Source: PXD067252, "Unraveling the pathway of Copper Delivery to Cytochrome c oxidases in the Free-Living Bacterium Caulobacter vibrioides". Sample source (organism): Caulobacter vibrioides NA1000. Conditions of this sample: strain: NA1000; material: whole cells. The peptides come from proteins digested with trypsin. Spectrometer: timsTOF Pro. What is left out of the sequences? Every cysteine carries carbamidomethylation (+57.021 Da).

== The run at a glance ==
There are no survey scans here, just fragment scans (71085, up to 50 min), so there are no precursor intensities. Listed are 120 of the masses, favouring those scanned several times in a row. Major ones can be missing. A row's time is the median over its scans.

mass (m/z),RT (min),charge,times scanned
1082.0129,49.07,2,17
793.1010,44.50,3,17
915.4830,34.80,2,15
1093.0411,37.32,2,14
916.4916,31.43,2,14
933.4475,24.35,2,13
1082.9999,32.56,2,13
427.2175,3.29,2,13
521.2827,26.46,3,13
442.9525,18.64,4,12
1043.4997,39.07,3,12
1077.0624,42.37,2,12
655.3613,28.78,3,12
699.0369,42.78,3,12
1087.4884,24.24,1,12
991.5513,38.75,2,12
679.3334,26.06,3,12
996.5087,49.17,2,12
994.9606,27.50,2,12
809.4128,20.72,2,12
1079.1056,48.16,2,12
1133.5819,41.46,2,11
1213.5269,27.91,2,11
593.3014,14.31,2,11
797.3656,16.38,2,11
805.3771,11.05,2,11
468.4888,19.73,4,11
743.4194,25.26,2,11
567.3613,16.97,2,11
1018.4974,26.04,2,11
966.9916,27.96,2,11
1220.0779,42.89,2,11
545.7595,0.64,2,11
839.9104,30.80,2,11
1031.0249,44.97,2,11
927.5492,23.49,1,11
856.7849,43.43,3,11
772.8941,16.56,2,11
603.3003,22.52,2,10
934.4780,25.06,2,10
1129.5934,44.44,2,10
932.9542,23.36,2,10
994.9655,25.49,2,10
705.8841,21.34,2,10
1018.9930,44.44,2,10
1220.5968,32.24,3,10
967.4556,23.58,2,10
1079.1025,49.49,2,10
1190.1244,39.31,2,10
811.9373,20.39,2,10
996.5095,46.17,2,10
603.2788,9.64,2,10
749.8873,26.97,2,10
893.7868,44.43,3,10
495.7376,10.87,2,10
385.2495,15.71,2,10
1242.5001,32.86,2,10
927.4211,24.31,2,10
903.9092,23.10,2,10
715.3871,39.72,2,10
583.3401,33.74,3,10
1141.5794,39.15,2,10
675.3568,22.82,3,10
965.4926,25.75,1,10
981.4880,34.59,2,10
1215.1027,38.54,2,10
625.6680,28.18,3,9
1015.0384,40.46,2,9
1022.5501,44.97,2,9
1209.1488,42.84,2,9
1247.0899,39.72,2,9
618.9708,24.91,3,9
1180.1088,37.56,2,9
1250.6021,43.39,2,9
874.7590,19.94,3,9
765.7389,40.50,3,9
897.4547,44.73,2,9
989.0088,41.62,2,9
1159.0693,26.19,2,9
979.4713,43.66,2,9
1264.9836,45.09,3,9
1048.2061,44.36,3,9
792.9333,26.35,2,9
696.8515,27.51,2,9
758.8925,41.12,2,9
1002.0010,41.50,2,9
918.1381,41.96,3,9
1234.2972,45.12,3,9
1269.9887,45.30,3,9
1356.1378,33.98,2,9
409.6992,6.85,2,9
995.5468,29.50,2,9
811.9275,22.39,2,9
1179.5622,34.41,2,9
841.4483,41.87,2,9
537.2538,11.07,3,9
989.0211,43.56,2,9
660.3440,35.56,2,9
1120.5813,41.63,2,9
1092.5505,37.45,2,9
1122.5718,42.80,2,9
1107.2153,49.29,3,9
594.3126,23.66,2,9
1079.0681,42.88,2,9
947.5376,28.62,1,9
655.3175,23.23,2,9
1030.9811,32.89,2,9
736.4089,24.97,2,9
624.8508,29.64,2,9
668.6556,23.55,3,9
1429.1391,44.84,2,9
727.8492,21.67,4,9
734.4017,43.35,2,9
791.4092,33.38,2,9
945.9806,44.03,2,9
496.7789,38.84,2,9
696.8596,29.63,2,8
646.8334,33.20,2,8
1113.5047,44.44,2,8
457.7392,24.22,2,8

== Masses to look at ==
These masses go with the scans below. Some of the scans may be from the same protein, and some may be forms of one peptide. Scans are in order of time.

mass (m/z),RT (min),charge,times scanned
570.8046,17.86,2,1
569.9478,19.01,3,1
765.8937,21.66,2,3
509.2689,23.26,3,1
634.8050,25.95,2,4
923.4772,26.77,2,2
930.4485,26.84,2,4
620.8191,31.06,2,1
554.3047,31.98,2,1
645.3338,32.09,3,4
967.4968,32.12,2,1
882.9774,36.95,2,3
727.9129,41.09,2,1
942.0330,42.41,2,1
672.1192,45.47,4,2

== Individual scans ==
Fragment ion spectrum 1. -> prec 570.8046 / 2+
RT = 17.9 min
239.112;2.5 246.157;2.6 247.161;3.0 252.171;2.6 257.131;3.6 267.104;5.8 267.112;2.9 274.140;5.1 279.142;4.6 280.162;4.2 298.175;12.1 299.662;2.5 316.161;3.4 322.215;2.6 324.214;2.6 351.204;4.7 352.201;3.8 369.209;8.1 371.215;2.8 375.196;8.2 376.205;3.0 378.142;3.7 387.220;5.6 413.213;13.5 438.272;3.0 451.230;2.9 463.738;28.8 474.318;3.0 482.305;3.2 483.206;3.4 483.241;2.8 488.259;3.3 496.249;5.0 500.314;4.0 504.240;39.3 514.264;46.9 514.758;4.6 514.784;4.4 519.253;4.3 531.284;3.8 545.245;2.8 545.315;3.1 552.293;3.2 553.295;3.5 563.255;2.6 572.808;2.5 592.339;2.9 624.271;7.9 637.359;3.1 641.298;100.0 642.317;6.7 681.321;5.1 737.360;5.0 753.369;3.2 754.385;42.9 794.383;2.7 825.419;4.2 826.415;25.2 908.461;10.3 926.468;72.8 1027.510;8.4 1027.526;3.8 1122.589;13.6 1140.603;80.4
Hits:
1. LTTALHEEAR: almost certain, 99%
Annotated peaks: 246.157 y2 +AR | 375.196 y3 +E | 504.240 y4 +E | 641.298 y5 +H | 754.385 y6 +L | 825.419 y7 +A | 413.213 y7^2+ | 926.468 y8 +T | 463.738 y8^2+ | 1027.510 y9 +T | 514.264 y9^2+ | 387.220 b4 | 500.314 b5 +L | 637.359 b6 +H | 624.271 y5-NH3 | 737.360 y6-NH3 | 908.461 y8-H2O | 298.175 b3-H2O | 369.209 b4-H2O | 482.305 b5-H2O | 1140.603 precursor | 274.140 internal-TTA | 451.230 internal-ALHE

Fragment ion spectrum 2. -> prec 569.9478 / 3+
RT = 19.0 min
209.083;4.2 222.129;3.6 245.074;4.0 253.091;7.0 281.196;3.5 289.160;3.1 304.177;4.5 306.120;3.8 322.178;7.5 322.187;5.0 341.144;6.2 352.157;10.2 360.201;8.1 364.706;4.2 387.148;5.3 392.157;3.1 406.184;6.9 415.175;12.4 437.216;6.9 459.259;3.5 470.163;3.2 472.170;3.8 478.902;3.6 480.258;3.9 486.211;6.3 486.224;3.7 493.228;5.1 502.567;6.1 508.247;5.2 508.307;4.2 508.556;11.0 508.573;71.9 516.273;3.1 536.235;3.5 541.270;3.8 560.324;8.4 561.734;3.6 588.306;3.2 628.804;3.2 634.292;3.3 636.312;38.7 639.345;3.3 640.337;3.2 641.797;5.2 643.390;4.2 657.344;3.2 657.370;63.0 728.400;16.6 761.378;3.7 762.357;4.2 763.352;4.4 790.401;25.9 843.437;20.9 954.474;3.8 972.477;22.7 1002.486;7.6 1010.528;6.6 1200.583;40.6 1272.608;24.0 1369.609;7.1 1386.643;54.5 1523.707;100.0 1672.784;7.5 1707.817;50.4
Hits:
1. AIHDAPTPDRVEACR: almost certain, 99%
Annotated peaks: 406.184 y3 +ACR | 634.292 y5 +VE | 790.401 y6 +R | 1002.486 y8 +PD | 1200.583 y10 +PT | 636.312 y11^2+ +A | 1386.643 y12 +D | 1523.707 y13 +H | 762.357 y13^2+ | 508.573 y13^3+ | 322.187 b3 +AIH | 437.216 b4 +D | 508.247 b5 +A | 493.228 y8-NH3^2+ | 1369.609 y12-NH3 | 304.177 b3-H2O | 480.258 a5 | 1707.817 precursor

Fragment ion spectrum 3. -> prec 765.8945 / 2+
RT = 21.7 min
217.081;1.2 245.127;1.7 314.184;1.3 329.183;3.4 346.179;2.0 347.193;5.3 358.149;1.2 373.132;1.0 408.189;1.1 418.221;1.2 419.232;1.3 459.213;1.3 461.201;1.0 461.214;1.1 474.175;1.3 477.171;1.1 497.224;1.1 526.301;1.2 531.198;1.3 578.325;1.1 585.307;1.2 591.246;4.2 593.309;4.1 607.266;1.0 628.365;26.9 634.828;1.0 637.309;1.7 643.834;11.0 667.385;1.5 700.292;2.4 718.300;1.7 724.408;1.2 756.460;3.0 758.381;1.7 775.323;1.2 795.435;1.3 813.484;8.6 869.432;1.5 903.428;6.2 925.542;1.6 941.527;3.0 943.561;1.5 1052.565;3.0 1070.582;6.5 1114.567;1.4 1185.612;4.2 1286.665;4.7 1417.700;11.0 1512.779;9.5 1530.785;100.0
Hits:
1. LMTDEQGKPLAEAK: almost certain, 99%
Annotated peaks: 347.193 y3 +EAK | 628.365 y6 +PLA | 756.460 y7 +K | 813.484 y8 +G | 941.527 y9 +Q | 1070.582 y10 +E | 1185.612 y11 +D | 593.309 y11^2+ | 1286.665 y12 +T | 643.834 y12^2+ | 1417.700 y13 +M | 346.179 b3 +LMT | 461.201 b4 +D | 718.300 b6 +EQ | 775.323 b7 +G | 903.428 b8 +K | 329.183 y3-H2O | 1052.565 y10-H2O | 634.828 y12-H2O^2+ | 700.292 b6-H2O | 1530.785 precursor | 217.081 internal-TD | 314.184 internal-QGK | 373.132 internal-DEQ

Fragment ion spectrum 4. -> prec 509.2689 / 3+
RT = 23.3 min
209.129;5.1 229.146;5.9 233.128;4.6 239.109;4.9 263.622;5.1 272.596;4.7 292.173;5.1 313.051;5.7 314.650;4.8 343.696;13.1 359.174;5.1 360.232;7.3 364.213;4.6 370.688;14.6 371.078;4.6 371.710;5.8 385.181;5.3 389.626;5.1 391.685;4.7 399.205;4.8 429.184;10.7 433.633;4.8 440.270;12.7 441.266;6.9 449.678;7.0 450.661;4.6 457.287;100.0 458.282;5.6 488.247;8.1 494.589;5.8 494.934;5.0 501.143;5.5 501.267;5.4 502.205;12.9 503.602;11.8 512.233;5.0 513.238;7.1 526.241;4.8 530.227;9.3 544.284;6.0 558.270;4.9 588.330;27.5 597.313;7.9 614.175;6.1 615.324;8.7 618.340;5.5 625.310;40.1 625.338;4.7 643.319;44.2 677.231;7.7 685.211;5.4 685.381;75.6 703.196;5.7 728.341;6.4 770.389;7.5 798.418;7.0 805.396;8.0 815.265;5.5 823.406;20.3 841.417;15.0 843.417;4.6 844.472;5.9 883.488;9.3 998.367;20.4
Hits:
1. AYGHTIPTPMPGKR: almost certain, 99%
Annotated peaks: 360.232 y3 +GKR | 457.287 y4 +P | 229.146 y4^2+ | 588.330 y5 +M | 685.381 y6 +P | 883.488 y8 +PT | 429.184 b4 | 530.227 b5 +T | 643.319 b6 +I | 370.688 b7^2+ +P | 841.417 b8 +T | 440.270 y4-NH3 | 512.233 b5-H2O | 625.310 b6-H2O | 823.406 b8-H2O | 615.324 a6 | 503.602 precursor-NH3^3+

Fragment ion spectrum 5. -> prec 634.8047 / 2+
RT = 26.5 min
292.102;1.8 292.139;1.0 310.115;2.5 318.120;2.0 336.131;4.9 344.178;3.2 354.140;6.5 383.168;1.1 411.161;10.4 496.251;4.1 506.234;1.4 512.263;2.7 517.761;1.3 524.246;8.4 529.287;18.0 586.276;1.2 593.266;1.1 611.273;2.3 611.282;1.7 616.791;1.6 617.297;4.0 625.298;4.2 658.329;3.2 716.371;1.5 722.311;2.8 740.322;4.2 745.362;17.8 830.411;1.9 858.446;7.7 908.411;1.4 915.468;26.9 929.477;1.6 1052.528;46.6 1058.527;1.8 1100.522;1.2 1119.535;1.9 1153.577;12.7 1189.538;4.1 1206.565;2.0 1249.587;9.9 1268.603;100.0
Hits:
1. DTHGLSEPAWR: almost certain, 99%
Annotated peaks: 529.287 y4 | 658.329 y5 +E | 745.362 y6 +S | 858.446 y7 +L | 915.468 y8 +G | 1052.528 y9 +H | 1153.577 y10 +T | 354.140 b3 +DTH | 411.161 b4 +G | 524.246 b5 +L | 611.282 b6 +S | 740.322 b7 +E | 908.411 b9 +PA | 512.263 y4-NH3 | 517.761 y9-H2O^2+ | 336.131 b3-H2O | 506.234 b5-H2O | 593.266 b6-H2O | 722.311 b7-H2O | 383.168 a4 | 496.251 a5 | 1268.603 precursor

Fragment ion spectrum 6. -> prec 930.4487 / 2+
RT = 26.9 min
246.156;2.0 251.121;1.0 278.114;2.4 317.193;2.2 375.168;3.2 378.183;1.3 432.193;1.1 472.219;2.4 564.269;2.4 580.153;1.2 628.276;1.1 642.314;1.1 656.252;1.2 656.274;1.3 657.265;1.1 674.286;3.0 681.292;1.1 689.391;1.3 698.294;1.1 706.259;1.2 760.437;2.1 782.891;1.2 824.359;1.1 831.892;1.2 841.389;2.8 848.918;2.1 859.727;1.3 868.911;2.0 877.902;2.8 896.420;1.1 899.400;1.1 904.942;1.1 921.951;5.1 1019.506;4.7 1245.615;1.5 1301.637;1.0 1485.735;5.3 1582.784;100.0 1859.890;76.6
Hits:
1. YNPPSGGPAGSDATSAIAAR: almost certain, 99%
Annotated peaks: 246.156 y2 +AR | 317.193 y3 +A | 689.391 y7 | 760.437 y8 +A | 1019.506 y11 +GSD | 1301.637 y15 | 1485.735 y17 +PS | 1582.784 y18 +P | 848.918 y19^2+ +N | 278.114 b2 +YN | 375.168 b3 +P | 472.219 b4 +P | 841.389 b9 | 642.314 y15-H2O^2+ | 782.891 y18-H2O^2+ | 656.274 b7-NH3 | 824.359 b9-NH3 | 921.951 precursor-NH3^2+ | 1859.890 precursor

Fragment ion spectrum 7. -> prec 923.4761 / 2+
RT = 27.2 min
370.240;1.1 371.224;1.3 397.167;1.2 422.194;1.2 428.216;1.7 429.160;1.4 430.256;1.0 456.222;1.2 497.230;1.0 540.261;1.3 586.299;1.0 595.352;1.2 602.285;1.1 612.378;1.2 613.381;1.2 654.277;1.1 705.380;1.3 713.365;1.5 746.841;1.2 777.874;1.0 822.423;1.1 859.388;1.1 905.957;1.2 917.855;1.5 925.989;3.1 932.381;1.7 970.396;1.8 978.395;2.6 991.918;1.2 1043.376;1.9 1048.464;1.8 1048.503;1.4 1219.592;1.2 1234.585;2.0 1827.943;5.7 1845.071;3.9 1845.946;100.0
Hits:
1. LKEQLWSQETNATAAR: about even, 60%
Annotated peaks: 1048.503 y10 | 1234.585 y11 +W | 371.224 b3 +LKE | 612.378 b5 +QL | 586.299 y6-NH3 | 595.352 b5-NH3 | 1845.946 precursor

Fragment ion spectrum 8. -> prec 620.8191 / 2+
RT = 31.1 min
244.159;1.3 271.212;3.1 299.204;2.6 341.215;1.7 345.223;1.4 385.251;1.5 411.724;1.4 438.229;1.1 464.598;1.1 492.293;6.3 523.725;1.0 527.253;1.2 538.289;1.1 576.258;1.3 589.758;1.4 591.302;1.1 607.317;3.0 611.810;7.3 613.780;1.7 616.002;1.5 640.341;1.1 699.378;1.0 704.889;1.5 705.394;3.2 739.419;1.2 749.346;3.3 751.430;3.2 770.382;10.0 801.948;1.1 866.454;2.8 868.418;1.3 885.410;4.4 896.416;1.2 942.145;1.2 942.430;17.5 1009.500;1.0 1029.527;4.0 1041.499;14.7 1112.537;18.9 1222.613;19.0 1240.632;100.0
Hits:
1. KAVGDYDFLGR: almost certain, 99%
Annotated peaks: 345.223 y3 +LGR | 492.293 y4 +F | 607.317 y5 +D | 770.382 y6 +Y | 885.410 y7 +D | 942.430 y8 +G | 1041.499 y9 +V | 1112.537 y10 +A | 299.204 b3 +KAV | 749.346 b7 | 896.416 b8 +F | 1009.500 b9 +L | 271.212 a3 | 868.418 a8 | 611.810 precursor-H2O^2+ | 1240.632 precursor

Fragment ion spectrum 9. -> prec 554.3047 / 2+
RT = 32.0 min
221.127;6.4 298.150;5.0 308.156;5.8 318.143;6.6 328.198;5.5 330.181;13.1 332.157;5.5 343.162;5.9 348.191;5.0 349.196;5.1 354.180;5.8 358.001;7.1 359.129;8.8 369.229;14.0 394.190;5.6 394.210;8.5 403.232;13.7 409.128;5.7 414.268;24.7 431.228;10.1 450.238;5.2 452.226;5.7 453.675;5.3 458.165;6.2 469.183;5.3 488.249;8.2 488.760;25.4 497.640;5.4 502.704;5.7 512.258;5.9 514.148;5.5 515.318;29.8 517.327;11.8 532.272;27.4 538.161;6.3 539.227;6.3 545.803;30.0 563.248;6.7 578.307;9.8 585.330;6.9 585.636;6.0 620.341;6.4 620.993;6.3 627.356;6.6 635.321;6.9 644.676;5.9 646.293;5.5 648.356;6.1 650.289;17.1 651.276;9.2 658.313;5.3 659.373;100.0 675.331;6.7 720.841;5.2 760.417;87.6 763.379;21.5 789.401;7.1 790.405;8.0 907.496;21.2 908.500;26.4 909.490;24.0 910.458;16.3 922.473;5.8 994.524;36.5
Hits:
1. LSFTGSTPIGK: almost certain, 99%
Annotated peaks: 414.268 y4 | 515.318 y5 +T | 659.373 y7 +GS | 760.417 y8 +T | 907.496 y9 +F | 994.524 y10 +S | 348.191 b3 +LSF | 585.330 y6-NH3 | 488.760 y10-H2O^2+ | 330.181 b3-H2O | 431.228 b4-H2O | 488.249 b5-H2O | 343.162 internal-GSTP

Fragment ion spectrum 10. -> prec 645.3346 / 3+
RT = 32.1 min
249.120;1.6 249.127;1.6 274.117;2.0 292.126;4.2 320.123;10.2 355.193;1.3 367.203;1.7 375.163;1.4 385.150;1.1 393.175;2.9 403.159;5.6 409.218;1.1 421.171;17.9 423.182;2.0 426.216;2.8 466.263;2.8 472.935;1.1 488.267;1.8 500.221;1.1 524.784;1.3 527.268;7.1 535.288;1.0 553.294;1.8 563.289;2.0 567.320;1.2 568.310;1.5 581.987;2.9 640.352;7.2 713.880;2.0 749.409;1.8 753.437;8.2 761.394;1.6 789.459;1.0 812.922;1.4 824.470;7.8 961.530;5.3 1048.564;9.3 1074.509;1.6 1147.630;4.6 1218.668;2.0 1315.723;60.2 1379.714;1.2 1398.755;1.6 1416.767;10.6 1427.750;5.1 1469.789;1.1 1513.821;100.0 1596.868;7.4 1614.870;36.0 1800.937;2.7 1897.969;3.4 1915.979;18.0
Hits:
1. DGFTPTPAVSHAILTHNR: almost certain, 99%
Annotated peaks: 426.216 y3 +HNR | 527.268 y4 +T | 640.352 y5 +L | 753.437 y6 +I | 824.470 y7 +A | 961.530 y8 +H | 1048.564 y9 +S | 524.784 y9^2+ | 1147.630 y10 +V | 1218.668 y11 +A | 1315.723 y12 +P | 1416.767 y13 +T | 1513.821 y14 +P | 1614.870 y15 +T | 320.123 b3 +DGF | 421.171 b4 +T | 1398.755 y13-H2O | 1596.868 y15-H2O | 1800.937 y17-H2O | 403.159 b4-H2O | 292.126 a3 | 393.175 a4 | 409.218 internal-SHAI | 466.263 internal-PTPAV | 553.294 internal-PTPAVS | 563.289 internal-PAVSHA

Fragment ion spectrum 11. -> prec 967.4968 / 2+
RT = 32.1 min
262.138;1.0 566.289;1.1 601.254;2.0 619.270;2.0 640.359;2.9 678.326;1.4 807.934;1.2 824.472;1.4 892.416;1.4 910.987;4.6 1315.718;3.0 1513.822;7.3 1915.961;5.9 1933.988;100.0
Same neutral mass as scan 10, in a different charge state and at about the same time. Shared peaks include scan 10's y7, y12 and y14.
Hits:
1. DGFTPTPAVSHAILTHNR: highly likely, 90%
Annotated peaks: 824.472 y7 | 1315.718 y12 | 1513.822 y14 +PT | 807.934 y15^2+ +T | 619.270 b6 | 601.254 b6-H2O | 1933.988 precursor

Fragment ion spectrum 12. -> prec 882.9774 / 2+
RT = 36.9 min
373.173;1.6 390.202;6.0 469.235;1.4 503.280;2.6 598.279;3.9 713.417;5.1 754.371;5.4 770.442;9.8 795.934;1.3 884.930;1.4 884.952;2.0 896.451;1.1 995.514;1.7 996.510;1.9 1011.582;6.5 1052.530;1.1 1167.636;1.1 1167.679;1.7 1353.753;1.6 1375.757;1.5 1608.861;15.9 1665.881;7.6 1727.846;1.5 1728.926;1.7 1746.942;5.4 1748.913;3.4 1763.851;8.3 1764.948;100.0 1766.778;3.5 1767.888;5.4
Hits:
1. VGPGTGEGVQIGPLINEK: almost certain, 99%
Annotated peaks: 390.202 y3 +NEK | 503.280 y4 +I | 713.417 y6 +PL | 770.442 y7 +G | 1011.582 y9 +QI | 1167.679 y11 +GV | 1353.753 y13 +GE | 1608.861 y16 +PGT | 1665.881 y17 +G | 469.235 b6 | 598.279 b7 +E | 754.371 b9 +GV | 995.514 b11 +QI | 1052.530 b12 +G | 1375.757 b15 +PLI | 373.173 y3-NH3 | 795.934 y16-H2O^2+ | 1764.948 precursor | 996.510 b11 isotope

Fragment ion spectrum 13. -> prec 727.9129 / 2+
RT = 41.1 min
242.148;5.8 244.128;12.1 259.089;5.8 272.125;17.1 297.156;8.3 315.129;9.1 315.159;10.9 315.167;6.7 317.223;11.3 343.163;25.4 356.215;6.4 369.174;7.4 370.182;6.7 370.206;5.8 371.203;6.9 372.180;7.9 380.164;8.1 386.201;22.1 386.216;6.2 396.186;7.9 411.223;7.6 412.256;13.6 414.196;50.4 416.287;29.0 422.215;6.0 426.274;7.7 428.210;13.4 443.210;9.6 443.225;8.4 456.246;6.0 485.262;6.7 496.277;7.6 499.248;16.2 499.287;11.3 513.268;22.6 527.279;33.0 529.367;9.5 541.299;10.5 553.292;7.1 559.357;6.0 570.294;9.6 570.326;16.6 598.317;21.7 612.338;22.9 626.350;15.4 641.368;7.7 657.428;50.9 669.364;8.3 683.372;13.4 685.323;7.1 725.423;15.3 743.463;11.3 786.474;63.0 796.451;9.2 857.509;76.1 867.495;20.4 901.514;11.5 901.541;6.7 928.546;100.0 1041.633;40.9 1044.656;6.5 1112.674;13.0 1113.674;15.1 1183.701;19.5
Hits:
1. DGVAALAAEGALVAVK: almost certain, 99%
Annotated peaks: 317.223 y3 +AVK | 416.287 y4 +V | 529.367 y5 +L | 657.428 y7 +GA | 786.474 y8 +E | 857.509 y9 +A | 928.546 y10 +A | 1041.633 y11 +L | 1112.674 y12 +A | 1183.701 y13 +A | 272.125 b3 +DGV | 343.163 b4 +A | 414.196 b5 +A | 527.279 b6 +L | 598.317 b7 +A | 669.364 b8 +A | 396.186 b5-H2O | 244.128 a3 | 315.167 a4 | 386.201 a5 | 499.287 a6 | 570.326 a7 | 242.148 internal-VAA | 1113.674 y12 isotope

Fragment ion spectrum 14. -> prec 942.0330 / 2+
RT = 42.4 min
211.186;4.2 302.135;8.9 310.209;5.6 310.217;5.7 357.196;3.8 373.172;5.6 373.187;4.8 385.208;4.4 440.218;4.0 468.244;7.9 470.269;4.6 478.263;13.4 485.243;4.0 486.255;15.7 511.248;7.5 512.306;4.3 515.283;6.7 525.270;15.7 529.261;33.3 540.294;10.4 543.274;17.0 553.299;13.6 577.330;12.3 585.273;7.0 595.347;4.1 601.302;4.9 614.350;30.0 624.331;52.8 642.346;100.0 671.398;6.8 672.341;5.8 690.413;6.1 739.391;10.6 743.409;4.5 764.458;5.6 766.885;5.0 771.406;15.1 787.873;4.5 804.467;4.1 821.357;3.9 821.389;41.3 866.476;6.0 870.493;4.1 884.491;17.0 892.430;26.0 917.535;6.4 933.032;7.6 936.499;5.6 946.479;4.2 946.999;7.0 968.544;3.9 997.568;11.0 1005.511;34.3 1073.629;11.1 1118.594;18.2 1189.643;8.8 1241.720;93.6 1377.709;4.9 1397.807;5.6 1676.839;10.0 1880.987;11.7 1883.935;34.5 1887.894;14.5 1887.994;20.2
Hits:
1. LATEAGVPAGVLNIVTTTR: almost certain, 99%
Annotated peaks: 478.263 y4 | 577.330 y5 +V | 690.413 y6 +I | 804.467 y7 +N | 917.535 y8 +L | 1073.629 y10 +GV | 1241.720 y12 +PA | 1397.807 y14 +GV | 486.255 b5 | 543.274 b6 +G | 642.346 b7 +V | 739.391 b8 +P | 468.244 b5-H2O | 525.270 b6-H2O | 624.331 b7-H2O | 515.283 a6 | 614.350 a7 | 933.032 precursor-H2O^2+ | 302.135 internal-ATE | 373.172 internal-ATEA

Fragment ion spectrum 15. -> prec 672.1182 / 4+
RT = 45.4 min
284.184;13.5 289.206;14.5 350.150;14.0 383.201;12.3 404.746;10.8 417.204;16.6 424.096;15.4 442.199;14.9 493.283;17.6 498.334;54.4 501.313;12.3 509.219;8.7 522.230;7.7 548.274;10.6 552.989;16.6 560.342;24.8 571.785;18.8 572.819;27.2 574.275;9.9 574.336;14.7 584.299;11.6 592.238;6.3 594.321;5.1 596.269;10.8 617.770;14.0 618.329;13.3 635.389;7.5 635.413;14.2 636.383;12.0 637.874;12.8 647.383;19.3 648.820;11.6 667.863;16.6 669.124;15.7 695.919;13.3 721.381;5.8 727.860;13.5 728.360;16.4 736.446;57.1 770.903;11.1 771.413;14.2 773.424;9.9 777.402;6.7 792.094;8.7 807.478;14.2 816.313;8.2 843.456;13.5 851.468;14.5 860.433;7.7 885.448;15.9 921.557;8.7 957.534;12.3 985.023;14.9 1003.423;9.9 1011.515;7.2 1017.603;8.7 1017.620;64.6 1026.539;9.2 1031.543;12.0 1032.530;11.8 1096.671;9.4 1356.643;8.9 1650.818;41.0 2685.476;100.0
Hits:
1. KPALAEYWAHEASLTPLATHPLLR: highly likely, 90%
Annotated peaks: 498.334 y4 | 635.389 y5 +H | 736.446 y6 +T | 807.478 y7 +A | 1017.620 y9 +PL | 773.424 b7 | 584.299 b10^2+ +WAH | 648.820 b11^2+ +E | 727.860 b13^2+ +AS | 1650.818 b15-H2O | 667.863 precursor-NH3^4+ | 728.360 b13^2+ isotope

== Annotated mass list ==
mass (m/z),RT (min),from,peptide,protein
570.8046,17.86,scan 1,LTTALHEEAR,Uncharacterized protein (A0A0H3C6J0)
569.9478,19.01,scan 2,AIHDAPTPDRVEACR,Cytoplasmic protein (A0A0H3CD31)
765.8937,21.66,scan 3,LMTDEQGKPLAEAK,Succinic semialdehyde dehydrogenase (A0A0H3CEE2)
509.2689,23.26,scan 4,AYGHTIPTPMPGKR,Succinic semialdehyde dehydrogenase (A0A0H3CEE2)
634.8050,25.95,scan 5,DTHGLSEPAWR,Phosphoglucomutase (A0A0H3C2P3)
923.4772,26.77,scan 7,LKEQLWSQETNATAAR (uncertain),"Uncharacterized protein (A0A0H3C6J0), if the peptide is right"
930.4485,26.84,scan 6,YNPPSGGPAGSDATSAIAAR,Phosphoglucomutase (A0A0H3C2P3)
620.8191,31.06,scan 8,KAVGDYDFLGR,Phosphoglucomutase (A0A0H3C2P3)
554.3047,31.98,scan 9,LSFTGSTPIGK,Succinic semialdehyde dehydrogenase (A0A0H3CEE2)
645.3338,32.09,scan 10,DGFTPTPAVSHAILTHNR,Phosphoglucomutase (A0A0H3C2P3)
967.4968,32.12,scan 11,DGFTPTPAVSHAILTHNR,Phosphoglucomutase (A0A0H3C2P3)
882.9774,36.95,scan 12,VGPGTGEGVQIGPLINEK,Succinic semialdehyde dehydrogenase (A0A0H3CEE2)
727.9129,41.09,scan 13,DGVAALAAEGALVAVK,Cytoplasmic protein (A0A0H3CD31)
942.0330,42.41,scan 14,LATEAGVPAGVLNIVTTTR,Succinic semialdehyde dehydrogenase (A0A0H3CEE2)
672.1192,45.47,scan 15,KPALAEYWAHEASLTPLATHPLLR,Cytoplasmic protein (A0A0H3CD31)

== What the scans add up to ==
- Scans 2, 13 and 15: 3 peptides of Cytoplasmic protein (CCNA_03433, A0A0H3CD31). These scans cover residues 79-102, 199-213 and 244-259 of its 409 residues.
- Scans 3, 4, 9, 12 and 14: 5 peptides of Succinic semialdehyde dehydrogenase (CCNA_03242, A0A0H3CEE2). These scans cover residues 92-105, 125-138, 194-212, 229-239 and 318-335 of its 485 residues.
- Scans 5, 6, 8, 10 and 11: 4 peptides of Phosphoglucomutase (CCNA_00083, A0A0H3C2P3). These scans cover residues 85-95, 114-131, 156-175 and 197-207 of its 546 residues.